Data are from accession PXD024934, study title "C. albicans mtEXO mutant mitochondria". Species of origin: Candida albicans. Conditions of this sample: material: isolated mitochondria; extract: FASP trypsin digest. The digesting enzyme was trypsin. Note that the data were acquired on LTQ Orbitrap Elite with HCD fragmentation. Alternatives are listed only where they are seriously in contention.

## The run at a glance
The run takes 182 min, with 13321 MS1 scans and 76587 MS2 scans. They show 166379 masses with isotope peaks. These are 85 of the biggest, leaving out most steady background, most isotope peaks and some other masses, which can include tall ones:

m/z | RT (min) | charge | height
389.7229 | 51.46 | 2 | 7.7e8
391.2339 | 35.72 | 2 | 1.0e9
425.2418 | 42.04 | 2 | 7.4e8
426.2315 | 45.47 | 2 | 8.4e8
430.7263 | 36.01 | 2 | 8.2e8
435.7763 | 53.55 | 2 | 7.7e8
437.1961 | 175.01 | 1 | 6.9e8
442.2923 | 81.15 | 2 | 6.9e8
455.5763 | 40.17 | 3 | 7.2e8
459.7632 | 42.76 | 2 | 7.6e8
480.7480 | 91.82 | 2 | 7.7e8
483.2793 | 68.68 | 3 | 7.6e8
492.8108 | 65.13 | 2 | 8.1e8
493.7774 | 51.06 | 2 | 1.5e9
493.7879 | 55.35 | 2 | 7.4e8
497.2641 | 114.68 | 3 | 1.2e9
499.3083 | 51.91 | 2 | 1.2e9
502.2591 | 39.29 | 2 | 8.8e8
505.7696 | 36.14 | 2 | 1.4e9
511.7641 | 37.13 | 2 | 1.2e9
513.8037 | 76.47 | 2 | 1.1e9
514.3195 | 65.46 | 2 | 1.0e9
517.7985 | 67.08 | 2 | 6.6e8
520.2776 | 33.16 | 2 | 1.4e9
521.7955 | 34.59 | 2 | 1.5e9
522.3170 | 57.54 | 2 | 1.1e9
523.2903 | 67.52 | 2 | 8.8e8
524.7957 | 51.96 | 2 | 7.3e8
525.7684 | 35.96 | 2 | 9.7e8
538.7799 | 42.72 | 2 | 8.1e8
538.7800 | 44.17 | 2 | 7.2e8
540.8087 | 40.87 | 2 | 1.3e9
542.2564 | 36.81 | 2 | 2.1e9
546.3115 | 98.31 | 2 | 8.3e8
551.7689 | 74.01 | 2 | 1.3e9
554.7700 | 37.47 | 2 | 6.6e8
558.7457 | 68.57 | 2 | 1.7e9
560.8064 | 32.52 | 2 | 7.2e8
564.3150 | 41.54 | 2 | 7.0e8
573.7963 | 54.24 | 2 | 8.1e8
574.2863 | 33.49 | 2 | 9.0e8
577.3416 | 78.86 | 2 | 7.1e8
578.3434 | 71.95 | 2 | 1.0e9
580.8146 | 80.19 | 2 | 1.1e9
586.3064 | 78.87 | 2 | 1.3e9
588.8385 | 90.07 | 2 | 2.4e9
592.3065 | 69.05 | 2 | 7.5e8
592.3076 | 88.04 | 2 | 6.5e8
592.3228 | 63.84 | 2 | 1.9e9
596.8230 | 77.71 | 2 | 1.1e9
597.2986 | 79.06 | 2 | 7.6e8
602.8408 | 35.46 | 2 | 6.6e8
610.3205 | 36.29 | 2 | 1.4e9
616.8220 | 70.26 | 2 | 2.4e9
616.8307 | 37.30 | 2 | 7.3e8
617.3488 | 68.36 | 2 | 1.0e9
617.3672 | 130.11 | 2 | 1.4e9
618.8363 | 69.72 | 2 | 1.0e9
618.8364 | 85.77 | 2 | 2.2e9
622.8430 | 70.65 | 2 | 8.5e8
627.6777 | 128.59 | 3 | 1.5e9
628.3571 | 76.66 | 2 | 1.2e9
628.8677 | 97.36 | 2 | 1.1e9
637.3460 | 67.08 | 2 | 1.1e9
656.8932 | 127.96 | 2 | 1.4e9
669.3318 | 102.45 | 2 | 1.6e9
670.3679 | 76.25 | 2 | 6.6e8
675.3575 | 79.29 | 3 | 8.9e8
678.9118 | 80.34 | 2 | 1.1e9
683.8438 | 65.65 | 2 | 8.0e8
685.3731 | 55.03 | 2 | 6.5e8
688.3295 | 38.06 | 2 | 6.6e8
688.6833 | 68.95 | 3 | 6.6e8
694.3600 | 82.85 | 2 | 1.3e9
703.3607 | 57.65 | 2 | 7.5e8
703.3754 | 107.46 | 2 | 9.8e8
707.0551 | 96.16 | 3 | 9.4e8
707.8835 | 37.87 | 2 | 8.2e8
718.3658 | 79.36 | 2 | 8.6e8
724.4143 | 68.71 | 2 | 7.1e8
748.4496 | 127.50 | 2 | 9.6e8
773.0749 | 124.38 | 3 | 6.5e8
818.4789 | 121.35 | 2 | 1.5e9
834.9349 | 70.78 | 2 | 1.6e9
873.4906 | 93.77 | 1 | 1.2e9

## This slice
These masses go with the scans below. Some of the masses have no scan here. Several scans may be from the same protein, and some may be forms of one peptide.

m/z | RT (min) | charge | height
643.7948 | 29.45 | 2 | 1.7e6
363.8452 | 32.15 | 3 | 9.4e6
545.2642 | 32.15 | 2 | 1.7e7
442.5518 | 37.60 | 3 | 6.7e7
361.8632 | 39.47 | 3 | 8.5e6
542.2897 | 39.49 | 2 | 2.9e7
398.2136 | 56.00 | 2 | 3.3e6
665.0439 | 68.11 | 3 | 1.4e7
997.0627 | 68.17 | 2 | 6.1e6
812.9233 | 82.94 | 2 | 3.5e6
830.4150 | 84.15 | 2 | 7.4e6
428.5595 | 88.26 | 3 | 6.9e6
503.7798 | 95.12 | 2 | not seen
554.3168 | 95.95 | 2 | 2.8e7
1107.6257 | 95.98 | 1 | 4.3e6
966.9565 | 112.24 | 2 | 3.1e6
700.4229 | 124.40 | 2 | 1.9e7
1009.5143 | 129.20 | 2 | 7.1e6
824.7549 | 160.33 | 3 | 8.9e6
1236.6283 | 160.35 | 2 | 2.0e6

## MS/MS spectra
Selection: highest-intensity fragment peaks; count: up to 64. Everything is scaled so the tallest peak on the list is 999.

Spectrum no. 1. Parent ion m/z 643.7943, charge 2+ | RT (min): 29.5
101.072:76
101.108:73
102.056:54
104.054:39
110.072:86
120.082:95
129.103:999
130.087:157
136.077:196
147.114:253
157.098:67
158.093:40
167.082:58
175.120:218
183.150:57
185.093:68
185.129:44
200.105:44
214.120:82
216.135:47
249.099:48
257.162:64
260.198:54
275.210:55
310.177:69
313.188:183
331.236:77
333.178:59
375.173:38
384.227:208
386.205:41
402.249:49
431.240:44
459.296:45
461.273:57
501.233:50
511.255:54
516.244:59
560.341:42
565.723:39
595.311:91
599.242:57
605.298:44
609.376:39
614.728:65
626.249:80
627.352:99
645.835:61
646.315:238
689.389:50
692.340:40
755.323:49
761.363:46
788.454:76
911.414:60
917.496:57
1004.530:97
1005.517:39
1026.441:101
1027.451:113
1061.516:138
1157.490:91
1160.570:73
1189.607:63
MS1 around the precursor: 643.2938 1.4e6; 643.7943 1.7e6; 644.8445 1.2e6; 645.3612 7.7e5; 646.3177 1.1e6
Leading candidate: KMDGVDESNYK isolated at M+1, 99%
Annotation:
m/z 129.103: y1-H2O
m/z 147.114: y1
m/z 136.077: immonium Y
m/z 130.087: y1-NH3
m/z 1027.451: y9 iso1
m/z 1026.441: y9
m/z 1157.490: y10
m/z 101.108: a1
m/z 310.177: y2
m/z 911.414: y8
m/z 102.056: immonium E
m/z 511.255: y4
m/z 755.323: y6
m/z 104.054: immonium M
m/z 375.173: b3

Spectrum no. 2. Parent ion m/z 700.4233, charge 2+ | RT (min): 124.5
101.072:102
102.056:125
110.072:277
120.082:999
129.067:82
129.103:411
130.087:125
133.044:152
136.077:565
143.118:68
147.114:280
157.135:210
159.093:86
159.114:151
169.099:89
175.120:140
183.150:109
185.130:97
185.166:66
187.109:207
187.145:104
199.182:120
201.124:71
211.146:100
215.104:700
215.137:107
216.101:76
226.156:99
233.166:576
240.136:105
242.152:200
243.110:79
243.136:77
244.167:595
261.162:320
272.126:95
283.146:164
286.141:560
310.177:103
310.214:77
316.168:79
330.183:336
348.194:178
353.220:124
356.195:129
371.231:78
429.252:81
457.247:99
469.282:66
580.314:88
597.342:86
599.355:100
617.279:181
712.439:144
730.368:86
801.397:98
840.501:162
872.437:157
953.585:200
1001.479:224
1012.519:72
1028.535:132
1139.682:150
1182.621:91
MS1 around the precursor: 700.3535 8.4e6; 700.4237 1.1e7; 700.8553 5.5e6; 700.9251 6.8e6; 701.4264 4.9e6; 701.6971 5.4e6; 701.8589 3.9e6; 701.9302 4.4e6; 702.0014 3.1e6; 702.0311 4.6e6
Leading candidate: LFSVLQLQNIPK, 99%
Annotation:
m/z 120.082: immonium F
m/z 244.167: y2
m/z 233.166: a2
m/z 129.103: y1-H2O
m/z 330.183: b3-H2O
m/z 261.162: b2
m/z 147.114: y1
m/z 953.585: y8
m/z 348.194: b3
m/z 840.501: y7
m/z 1139.682: y10
m/z 712.439: y6
m/z 356.195: LQN internal
m/z 130.087: y1-NH3
m/z 101.072: immonium Q
m/z 599.355: y5
m/z 226.156: y2-H2O
m/z 429.252: b4-H2O
m/z 469.282: LQNI internal
Likely interfering peptide: VDAIEAAIC[+57.0215]FYK, charge 2, m/z 700.35; its peaks: b2 215.104, b3 286.141, y2 310.177, y3 457.247, y4 617.279, y5 730.368, y6 801.397, y7 872.437, y8 1001.479

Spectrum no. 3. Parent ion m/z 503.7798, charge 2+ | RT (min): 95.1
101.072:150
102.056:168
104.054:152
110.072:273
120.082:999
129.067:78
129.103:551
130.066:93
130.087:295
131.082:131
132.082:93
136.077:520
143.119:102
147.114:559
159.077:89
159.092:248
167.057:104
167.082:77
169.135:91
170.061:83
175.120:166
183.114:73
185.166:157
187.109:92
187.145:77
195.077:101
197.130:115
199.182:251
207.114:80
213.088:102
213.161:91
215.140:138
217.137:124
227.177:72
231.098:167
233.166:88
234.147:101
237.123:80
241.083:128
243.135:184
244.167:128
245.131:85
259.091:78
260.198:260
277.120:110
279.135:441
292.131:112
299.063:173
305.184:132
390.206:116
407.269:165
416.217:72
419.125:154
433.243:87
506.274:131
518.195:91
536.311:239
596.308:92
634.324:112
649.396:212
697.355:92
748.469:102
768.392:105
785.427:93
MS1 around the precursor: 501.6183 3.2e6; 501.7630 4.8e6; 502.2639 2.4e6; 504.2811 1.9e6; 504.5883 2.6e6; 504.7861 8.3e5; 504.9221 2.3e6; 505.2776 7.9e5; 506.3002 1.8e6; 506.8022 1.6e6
Leading candidate: EEVIEFLK, 99%
Annotation:
m/z 120.082: immonium F
m/z 147.114: y1
m/z 129.103: y1-H2O
m/z 130.087: y1-NH3
m/z 260.198: y2
m/z 536.311: y4
m/z 649.396: y5
m/z 102.056: a1
m/z 231.098: a2
m/z 407.269: y3
m/z 241.083: b2-H2O
m/z 390.206: IEF internal
m/z 748.469: y6
m/z 259.091: b2

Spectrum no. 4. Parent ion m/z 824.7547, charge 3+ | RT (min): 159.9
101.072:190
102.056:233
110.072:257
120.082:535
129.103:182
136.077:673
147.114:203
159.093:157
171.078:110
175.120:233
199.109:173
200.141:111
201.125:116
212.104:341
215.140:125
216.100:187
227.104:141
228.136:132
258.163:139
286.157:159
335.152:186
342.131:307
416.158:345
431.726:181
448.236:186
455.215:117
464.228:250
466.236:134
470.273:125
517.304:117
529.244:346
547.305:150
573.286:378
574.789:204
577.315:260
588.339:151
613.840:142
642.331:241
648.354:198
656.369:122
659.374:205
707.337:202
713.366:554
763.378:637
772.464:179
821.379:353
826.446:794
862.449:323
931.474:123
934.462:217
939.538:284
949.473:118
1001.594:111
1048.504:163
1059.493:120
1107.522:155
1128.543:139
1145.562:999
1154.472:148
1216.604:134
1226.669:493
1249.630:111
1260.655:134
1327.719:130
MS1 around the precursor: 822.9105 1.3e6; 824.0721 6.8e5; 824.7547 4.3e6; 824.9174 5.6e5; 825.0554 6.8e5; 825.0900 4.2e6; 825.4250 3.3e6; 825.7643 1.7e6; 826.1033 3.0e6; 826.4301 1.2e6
Leading candidate: DYHLIALLTSEAPNLNC[+57.0215]VLC[+57.0215]R, 99%
Annotation:
m/z 1145.562: y9
m/z 826.446: b7
m/z 136.077: immonium Y
m/z 713.366: b6
m/z 573.286: y9++
m/z 821.379: y6
m/z 529.244: b4
m/z 416.158: b3
m/z 212.104: PN internal
m/z 939.538: b8
m/z 110.072: immonium H
m/z 642.331: b5
m/z 175.120: y1
m/z 102.056: immonium E
m/z 934.462: y7
m/z 707.337: y5
m/z 335.152: y2
m/z 448.236: y3
m/z 1048.504: y8
m/z 547.305: y4
m/z 1128.543: y9-NH3
m/z 1216.604: y10
m/z 228.136: NL internal
m/z 470.273: b8++
m/z 215.140: LT internal
m/z 200.141: NL-CO internal

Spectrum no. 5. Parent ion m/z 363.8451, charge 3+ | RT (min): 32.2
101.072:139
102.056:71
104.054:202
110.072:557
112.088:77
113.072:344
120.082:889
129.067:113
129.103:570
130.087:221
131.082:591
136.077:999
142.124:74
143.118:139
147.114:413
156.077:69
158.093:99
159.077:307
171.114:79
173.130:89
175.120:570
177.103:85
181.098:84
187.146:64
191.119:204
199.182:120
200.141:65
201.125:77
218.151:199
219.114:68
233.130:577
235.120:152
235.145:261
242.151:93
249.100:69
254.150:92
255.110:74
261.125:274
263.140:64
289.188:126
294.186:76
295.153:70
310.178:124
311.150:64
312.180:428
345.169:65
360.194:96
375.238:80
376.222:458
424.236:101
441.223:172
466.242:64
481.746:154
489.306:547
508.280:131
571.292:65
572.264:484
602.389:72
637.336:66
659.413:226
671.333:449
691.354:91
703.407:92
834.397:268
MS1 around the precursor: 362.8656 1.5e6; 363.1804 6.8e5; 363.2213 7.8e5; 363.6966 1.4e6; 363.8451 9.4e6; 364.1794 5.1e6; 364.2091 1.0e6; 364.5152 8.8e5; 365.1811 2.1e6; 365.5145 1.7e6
Leading candidate: GTPYVMEHR, 99%
Annotation:
m/z 136.077: immonium Y
m/z 131.082: a2
m/z 175.120: y1
m/z 110.072: immonium H
m/z 572.264: y4
m/z 671.333: y5
m/z 312.180: y2
m/z 159.077: b2
m/z 834.397: y6
m/z 104.054: immonium M
m/z 441.223: y3
m/z 158.093: y1-NH3
m/z 360.194: PYV internal
m/z 112.088: immonium R-NH3
m/z 102.056: immonium E
m/z 295.153: y2-NH3

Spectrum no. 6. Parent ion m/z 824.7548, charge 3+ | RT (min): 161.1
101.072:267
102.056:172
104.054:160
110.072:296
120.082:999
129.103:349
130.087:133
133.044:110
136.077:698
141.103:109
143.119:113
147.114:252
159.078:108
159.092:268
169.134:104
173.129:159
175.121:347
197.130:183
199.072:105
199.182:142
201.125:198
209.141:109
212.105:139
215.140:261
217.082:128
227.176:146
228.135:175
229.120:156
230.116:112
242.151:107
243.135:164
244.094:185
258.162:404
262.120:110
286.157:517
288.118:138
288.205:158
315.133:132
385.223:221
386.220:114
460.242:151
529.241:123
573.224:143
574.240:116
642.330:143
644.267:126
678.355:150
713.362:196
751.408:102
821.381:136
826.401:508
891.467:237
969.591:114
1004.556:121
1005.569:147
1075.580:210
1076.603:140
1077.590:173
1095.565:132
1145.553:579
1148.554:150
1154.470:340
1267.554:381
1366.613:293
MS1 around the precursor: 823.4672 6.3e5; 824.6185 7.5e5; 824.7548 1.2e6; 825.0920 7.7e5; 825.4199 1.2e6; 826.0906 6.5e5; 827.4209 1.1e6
The same precursor as scan 4. The peaks in common include scan 4's b4, b5, b6, y1, y6 and y9.
Leading candidate: DYHLIALLTSEAPNLNC[+57.0215]VLC[+57.0215]R, 90%
Annotation:
m/z 136.077: immonium Y
m/z 1145.553: y9
m/z 175.121: y1
m/z 110.072: immonium H
m/z 713.362: b6
m/z 102.056: immonium E
m/z 642.330: b5
m/z 821.381: y6
m/z 529.241: b4
m/z 133.044: immonium C(cam)

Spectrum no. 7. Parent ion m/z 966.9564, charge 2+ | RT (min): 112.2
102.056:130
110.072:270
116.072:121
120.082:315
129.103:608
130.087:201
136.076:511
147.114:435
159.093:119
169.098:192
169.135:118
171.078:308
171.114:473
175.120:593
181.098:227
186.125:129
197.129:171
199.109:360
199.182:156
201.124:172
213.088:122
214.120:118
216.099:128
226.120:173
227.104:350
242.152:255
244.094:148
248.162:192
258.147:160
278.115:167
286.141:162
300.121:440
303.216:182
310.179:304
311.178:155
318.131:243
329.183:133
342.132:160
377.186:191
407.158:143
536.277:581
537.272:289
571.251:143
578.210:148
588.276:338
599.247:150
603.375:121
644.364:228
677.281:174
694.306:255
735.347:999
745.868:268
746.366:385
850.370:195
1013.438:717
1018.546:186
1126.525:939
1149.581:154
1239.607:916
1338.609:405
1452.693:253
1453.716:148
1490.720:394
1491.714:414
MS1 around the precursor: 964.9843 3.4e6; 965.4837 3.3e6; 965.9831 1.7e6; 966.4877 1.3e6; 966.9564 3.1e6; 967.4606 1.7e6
Leading candidate: STEYNVIIYDFPNSDR, 99%
Annotation:
m/z 735.347: y6
m/z 1126.525: y9
m/z 1239.607: y10
m/z 1013.438: y8
m/z 175.120: y1
m/z 136.076: immonium Y
m/z 300.121: b3-H2O
m/z 588.276: y5
m/z 120.082: immonium F
m/z 171.078: b2-H2O
m/z 694.306: b6
m/z 318.131: b3
m/z 850.370: y7
m/z 377.186: YNV internal
m/z 677.281: b6-NH3
m/z 278.115: YN internal
m/z 578.210: b5-NH3
m/z 571.251: y5-NH3
m/z 407.158: EYN internal
m/z 102.056: immonium E
m/z 186.125: NV-CO internal
m/z 214.120: NV internal

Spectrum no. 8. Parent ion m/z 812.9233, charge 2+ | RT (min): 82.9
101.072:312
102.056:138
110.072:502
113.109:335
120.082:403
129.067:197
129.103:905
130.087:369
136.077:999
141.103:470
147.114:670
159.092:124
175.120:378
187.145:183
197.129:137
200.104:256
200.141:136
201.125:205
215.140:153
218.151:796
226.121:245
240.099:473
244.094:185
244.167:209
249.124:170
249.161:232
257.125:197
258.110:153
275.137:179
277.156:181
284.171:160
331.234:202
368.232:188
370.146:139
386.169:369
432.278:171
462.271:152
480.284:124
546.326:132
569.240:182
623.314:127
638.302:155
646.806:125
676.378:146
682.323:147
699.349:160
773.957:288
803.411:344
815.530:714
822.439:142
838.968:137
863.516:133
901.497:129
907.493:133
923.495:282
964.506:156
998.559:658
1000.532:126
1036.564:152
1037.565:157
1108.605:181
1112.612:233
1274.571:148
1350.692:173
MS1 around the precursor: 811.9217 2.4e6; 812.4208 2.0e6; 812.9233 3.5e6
Leading candidate: no confident match

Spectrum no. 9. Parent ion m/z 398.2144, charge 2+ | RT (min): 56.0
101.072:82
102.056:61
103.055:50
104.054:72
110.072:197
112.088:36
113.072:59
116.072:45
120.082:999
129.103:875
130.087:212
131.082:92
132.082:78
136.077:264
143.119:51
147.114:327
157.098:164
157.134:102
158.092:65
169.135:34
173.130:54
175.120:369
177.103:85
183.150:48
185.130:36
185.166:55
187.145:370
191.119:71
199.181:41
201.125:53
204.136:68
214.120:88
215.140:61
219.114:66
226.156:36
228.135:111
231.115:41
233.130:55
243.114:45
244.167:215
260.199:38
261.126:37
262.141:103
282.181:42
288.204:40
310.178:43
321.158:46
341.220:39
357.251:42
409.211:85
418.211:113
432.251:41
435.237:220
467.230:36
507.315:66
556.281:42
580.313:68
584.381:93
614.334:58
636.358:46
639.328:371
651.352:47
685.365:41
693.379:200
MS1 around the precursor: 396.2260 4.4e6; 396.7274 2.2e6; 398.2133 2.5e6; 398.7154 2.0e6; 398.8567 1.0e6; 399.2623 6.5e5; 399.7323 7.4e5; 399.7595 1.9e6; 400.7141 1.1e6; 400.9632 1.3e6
Leading candidate: GVGFPYR, 85%
Annotation:
m/z 120.082: immonium F
m/z 129.103: a2
m/z 639.328: y5
m/z 175.120: y1
m/z 136.077: immonium Y
m/z 435.237: y3
m/z 157.098: b2
m/z 418.211: y3-NH3
m/z 214.120: b3
m/z 158.092: y1-NH3
m/z 233.130: PY-CO internal
m/z 321.158: y2-NH3
m/z 261.126: PY internal
m/z 112.088: immonium R-NH3

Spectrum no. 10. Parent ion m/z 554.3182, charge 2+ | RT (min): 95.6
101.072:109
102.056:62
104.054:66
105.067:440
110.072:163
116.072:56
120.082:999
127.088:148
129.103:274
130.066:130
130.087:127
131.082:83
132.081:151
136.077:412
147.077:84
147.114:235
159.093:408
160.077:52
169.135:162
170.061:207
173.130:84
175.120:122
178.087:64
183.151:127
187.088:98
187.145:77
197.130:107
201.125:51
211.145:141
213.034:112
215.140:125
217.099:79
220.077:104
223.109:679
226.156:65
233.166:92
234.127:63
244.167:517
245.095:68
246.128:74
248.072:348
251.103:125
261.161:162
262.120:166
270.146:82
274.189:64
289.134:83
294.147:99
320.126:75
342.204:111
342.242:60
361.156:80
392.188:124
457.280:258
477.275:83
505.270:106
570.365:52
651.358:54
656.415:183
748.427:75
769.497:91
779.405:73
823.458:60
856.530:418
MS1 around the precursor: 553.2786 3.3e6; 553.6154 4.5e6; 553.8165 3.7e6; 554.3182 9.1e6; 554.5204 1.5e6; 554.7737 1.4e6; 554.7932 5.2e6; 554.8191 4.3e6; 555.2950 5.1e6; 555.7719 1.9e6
Leading candidate: FNLYIPVNK, 99%
Annotation:
m/z 120.082: immonium F
m/z 136.077: immonium Y
m/z 129.103: y1-H2O
m/z 457.280: y4
m/z 147.114: y1
m/z 262.120: b2
m/z 261.161: y2
m/z 130.087: y1-NH3
m/z 245.095: b2-NH3
m/z 234.127: a2
m/z 651.358: b5
m/z 570.365: y5

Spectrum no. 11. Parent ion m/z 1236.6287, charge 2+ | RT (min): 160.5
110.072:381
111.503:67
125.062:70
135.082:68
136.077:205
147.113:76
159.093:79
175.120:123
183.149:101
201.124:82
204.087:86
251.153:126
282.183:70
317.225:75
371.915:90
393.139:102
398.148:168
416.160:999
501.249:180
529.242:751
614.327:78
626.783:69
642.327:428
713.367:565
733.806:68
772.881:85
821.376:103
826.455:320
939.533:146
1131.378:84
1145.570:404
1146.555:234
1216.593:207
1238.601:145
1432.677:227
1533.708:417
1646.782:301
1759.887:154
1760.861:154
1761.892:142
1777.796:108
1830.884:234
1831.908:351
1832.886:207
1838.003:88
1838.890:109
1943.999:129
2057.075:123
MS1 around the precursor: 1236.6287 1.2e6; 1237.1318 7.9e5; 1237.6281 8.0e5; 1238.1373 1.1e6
Same neutral mass as scan 6, in a different charge state. Recurring here: that scan's b4, b5, b6, y1, y6 and y9.
Leading candidate: DYHLIALLTSEAPNLNC[+57.0215]VLC[+57.0215]R, 99%
Annotation:
m/z 416.160: b3
m/z 529.242: b4
m/z 713.367: b6
m/z 642.327: b5
m/z 1533.708: y13
m/z 1145.570: y9
m/z 110.072: immonium H
m/z 826.455: b7
m/z 1646.782: y14
m/z 1830.884: y16
m/z 1432.677: y12
m/z 1216.593: y10
m/z 136.077: immonium Y
m/z 501.249: a4
m/z 398.148: b3-H2O
m/z 1759.887: y15
m/z 939.533: b8
m/z 1943.999: y17
m/z 251.153: HL internal
m/z 175.120: y1
m/z 2057.075: y18
m/z 821.376: y6

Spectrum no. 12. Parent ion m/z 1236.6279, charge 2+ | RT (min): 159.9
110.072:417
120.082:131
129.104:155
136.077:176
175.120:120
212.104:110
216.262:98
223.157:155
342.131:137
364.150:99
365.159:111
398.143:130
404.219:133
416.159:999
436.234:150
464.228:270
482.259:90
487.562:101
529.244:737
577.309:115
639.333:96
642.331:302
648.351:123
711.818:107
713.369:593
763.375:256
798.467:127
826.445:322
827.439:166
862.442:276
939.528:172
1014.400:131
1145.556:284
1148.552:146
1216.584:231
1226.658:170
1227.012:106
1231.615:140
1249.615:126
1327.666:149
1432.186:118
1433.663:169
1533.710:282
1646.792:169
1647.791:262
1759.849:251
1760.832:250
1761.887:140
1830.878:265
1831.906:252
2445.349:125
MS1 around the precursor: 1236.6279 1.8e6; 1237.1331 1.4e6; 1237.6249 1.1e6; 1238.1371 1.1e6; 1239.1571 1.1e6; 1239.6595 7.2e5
The same neutral mass as scan 4, at another charge and at about the same time. Shared peaks include scan 4's b4, b5, b6, b7, b8, y1, y9 and y10.
Leading candidate: DYHLIALLTSEAPNLNC[+57.0215]VLC[+57.0215]R, 90%
Annotation:
m/z 416.159: b3
m/z 529.244: b4
m/z 713.369: b6
m/z 110.072: immonium H
m/z 826.445: b7
m/z 642.331: b5
m/z 1145.556: y9
m/z 1533.710: y13
m/z 1647.791: y14 iso1
m/z 1759.849: y15
m/z 1216.584: y10
m/z 136.077: immonium Y
m/z 939.528: b8
m/z 1646.792: y14
m/z 1327.666: b12
m/z 398.143: b3-H2O
m/z 175.120: y1
m/z 212.104: PN internal

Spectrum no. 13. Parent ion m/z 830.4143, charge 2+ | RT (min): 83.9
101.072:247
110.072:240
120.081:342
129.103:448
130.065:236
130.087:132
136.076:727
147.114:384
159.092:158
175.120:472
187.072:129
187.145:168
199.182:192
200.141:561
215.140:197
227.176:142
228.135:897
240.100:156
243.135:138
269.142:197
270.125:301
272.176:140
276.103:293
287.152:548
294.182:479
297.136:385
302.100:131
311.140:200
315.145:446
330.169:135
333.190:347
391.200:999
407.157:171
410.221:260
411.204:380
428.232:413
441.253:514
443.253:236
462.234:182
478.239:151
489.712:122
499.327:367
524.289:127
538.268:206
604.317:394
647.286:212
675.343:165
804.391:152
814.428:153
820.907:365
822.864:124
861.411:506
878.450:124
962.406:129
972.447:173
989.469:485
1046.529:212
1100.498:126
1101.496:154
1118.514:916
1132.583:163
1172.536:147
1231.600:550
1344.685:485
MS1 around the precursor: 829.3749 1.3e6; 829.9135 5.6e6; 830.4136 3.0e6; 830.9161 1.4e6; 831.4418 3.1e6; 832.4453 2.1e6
Leading candidate: no peptide assigned
Seems to contain ions of: QWLIEQGENVEGTR, charge 2, m/z 829.91; its peaks: y1 175.120, b2 315.145, y3 333.190, b3 428.232, y4 462.234, y6 675.343, y8 861.411, y9 989.469, y10 1118.514

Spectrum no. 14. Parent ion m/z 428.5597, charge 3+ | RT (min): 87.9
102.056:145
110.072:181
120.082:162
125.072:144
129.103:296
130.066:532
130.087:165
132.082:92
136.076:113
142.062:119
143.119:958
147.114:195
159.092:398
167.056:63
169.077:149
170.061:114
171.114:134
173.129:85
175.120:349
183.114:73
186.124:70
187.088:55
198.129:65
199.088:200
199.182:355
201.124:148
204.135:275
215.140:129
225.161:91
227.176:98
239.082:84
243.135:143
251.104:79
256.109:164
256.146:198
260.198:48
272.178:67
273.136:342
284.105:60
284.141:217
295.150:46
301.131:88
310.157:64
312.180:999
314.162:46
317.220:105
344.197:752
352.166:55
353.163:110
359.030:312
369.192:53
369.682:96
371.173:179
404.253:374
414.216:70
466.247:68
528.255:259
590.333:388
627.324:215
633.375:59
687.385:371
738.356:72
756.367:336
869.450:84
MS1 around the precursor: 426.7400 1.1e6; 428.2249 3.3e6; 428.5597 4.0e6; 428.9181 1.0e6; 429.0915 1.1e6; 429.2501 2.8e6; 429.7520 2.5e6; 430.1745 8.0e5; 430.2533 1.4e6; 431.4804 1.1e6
Leading candidate: NWLIEVTDHR isolated at M+1, 98%
Annotation:
m/z 312.180: y2
m/z 159.092: immonium W
m/z 175.120: y1
m/z 273.136: a2
m/z 756.367: y6
m/z 528.255: y4
m/z 627.324: y5
m/z 110.072: immonium H
m/z 102.056: immonium E
m/z 369.682: y6-H2O++
m/z 301.131: b2
m/z 869.450: y7
m/z 738.356: y6-H2O
m/z 414.216: b3
m/z 284.105: b2-NH3
m/z 314.162: y5++
m/z 295.150: y2-NH3

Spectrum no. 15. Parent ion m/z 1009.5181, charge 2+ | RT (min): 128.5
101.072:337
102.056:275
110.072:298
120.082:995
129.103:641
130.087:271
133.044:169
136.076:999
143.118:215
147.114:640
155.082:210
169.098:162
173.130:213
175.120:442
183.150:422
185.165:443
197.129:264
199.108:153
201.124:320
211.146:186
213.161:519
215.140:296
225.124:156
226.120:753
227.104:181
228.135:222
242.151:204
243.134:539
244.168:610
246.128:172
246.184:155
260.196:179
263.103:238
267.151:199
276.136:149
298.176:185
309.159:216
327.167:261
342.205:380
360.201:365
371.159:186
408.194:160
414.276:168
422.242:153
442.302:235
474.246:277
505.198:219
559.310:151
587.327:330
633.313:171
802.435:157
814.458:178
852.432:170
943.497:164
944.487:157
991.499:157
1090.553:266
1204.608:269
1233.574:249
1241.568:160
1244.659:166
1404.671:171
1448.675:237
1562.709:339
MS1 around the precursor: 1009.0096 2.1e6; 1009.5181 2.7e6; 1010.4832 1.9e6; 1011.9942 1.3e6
Leading candidate: VLELNDENFENILNGQR isolated at M+1, 90%
Annotation:
m/z 120.082: immonium F
m/z 213.161: b2
m/z 185.165: a2
m/z 175.120: y1
m/z 342.205: b3
m/z 360.201: y3
m/z 1562.709: y13
m/z 101.072: immonium Q
m/z 587.327: y5
m/z 474.246: y4
m/z 102.056: immonium E
m/z 1204.608: y10
m/z 1090.553: y9
m/z 1448.675: y12
m/z 814.458: y7
m/z 943.497: y8

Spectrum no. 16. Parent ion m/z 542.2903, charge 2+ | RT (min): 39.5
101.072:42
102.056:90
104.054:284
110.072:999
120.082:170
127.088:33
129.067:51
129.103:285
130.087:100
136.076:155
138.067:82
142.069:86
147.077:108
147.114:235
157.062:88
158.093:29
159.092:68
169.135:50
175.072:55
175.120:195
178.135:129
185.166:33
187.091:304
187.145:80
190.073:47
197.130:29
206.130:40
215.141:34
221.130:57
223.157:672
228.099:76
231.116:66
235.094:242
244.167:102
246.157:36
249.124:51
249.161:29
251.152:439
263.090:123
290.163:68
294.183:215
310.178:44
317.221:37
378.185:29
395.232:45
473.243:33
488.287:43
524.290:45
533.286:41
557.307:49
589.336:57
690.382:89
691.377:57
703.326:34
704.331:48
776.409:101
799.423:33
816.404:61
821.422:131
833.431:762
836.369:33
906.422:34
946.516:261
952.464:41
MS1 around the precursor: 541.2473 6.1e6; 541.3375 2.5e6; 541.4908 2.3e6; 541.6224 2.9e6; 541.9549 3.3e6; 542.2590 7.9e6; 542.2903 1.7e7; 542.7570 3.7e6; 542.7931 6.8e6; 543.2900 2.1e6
Leading candidate: HLGPNNYLR, 99%
Annotation:
m/z 110.072: immonium H
m/z 833.431: y7
m/z 223.157: a2
m/z 251.152: b2
m/z 946.516: y8
m/z 175.120: y1
m/z 136.076: immonium Y
m/z 776.409: y6
m/z 290.163: b3-H2O
m/z 816.404: y7-NH3
m/z 533.286: p-H2O++
m/z 158.093: y1-NH3
Likely interfering peptide: MMMTSGQAVK, charge 2, m/z 542.26; its peaks: y1 147.114, b2 263.090, y3 317.221, y6 589.336, y7 690.382, y8 821.422, y9 952.464

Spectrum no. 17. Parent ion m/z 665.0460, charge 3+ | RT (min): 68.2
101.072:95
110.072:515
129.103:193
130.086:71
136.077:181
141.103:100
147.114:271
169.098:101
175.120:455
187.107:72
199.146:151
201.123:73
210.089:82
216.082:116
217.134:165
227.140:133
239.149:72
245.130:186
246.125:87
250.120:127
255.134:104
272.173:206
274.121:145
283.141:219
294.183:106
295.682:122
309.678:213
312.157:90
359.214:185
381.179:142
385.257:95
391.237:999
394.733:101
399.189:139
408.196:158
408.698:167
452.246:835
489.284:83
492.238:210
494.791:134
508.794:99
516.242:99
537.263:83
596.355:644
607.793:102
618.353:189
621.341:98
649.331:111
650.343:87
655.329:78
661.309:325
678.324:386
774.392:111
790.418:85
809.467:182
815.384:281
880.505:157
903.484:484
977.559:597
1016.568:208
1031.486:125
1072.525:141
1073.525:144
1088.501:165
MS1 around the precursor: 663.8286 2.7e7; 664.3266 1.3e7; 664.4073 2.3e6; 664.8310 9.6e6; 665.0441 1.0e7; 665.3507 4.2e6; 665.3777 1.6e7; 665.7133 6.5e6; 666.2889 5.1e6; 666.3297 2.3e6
Leading candidate: VRPQHVADIPANVPNPIR, 99%
Annotation:
m/z 452.246: b8++
m/z 596.355: y5
m/z 977.559: y9
m/z 110.072: immonium H
m/z 903.484: b8
m/z 175.120: y1
m/z 283.141: PAN internal
m/z 309.678: b5++
m/z 1016.568: b9
m/z 618.353: b5
m/z 359.214: b6++
m/z 809.467: y7
m/z 880.505: y8
m/z 169.098: PA internal
m/z 394.733: b7++
m/z 141.103: PA-CO internal
m/z 508.794: b9++
m/z 385.257: y3
m/z 101.072: immonium Q
m/z 489.284: y9++
m/z 239.149: b2-NH3

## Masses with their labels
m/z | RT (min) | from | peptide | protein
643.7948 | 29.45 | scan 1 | KMDGVDESNYK isolated at M+1 | OFR1
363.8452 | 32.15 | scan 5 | GTPYVMEHR | Dolichyl-diphosphooligosaccharide--protein glycotransferase (Q5AK26)
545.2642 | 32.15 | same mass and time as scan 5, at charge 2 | GTPYVMEHR | Dolichyl-diphosphooligosaccharide--protein glycotransferase (Q5AK26)
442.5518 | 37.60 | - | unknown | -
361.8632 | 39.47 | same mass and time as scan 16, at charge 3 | HLGPNNYLR | Dolichyl-diphosphooligosaccharide--protein glycotransferase (Q5AK26)
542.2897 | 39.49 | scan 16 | HLGPNNYLR | Dolichyl-diphosphooligosaccharide--protein glycotransferase (Q5AK26)
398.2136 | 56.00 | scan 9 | GVGFPYR | Dolichyl-diphosphooligosaccharide--protein glycotransferase (Q5AK26)
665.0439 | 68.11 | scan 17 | VRPQHVADIPANVPNPIR | OFR1
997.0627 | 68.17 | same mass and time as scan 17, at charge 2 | VRPQHVADIPANVPNPIR | OFR1
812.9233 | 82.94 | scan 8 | unknown | -
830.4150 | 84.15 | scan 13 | unknown | -
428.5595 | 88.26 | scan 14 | NWLIEVTDHR isolated at M+1 | Dolichyl-diphosphooligosaccharide--protein glycotransferase (Q5AK26)
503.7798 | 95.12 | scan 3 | EEVIEFLK | OFR1
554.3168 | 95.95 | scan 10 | FNLYIPVNK | Dolichyl-diphosphooligosaccharide--protein glycotransferase (Q5AK26)
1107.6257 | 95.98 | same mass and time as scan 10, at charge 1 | FNLYIPVNK | Dolichyl-diphosphooligosaccharide--protein glycotransferase (Q5AK26)
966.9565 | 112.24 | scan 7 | STEYNVIIYDFPNSDR | OFR1
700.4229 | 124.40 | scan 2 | LFSVLQLQNIPK | Dolichyl-diphosphooligosaccharide--protein glycotransferase (Q5AK26)
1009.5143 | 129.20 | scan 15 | VLELNDENFENILNGQR isolated at M+1 | Dolichyl-diphosphooligosaccharide--protein glycotransferase (Q5AK26)
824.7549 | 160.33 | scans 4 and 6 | DYHLIALLTSEAPNLNC[+57.0215]VLC[+57.0215]R | Dolichyl-diphosphooligosaccharide--protein glycotransferase (Q5AK26)
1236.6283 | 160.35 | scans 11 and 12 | DYHLIALLTSEAPNLNC[+57.0215]VLC[+57.0215]R | Dolichyl-diphosphooligosaccharide--protein glycotransferase (Q5AK26)

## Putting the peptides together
- Scans 1, 3, 7 and 17: 4 peptides of Ofr1p (OFR1, Q5A784). These scans cover residues 26-41, 44-61, 88-95 and 124-134 of its 135 residues.
- Scans 2, 4, 5, 6, 9, 10, 11, 12, 14, 15 and 16: 8 peptides of Dolichyl-diphosphooligosaccharide--protein glycotransferase (CAALFM_C505020CA, Q5AK26). These scans cover residues 91-128, 182-193, 202-210, 228-246, 302-310 and 385-391 of its 396 residues.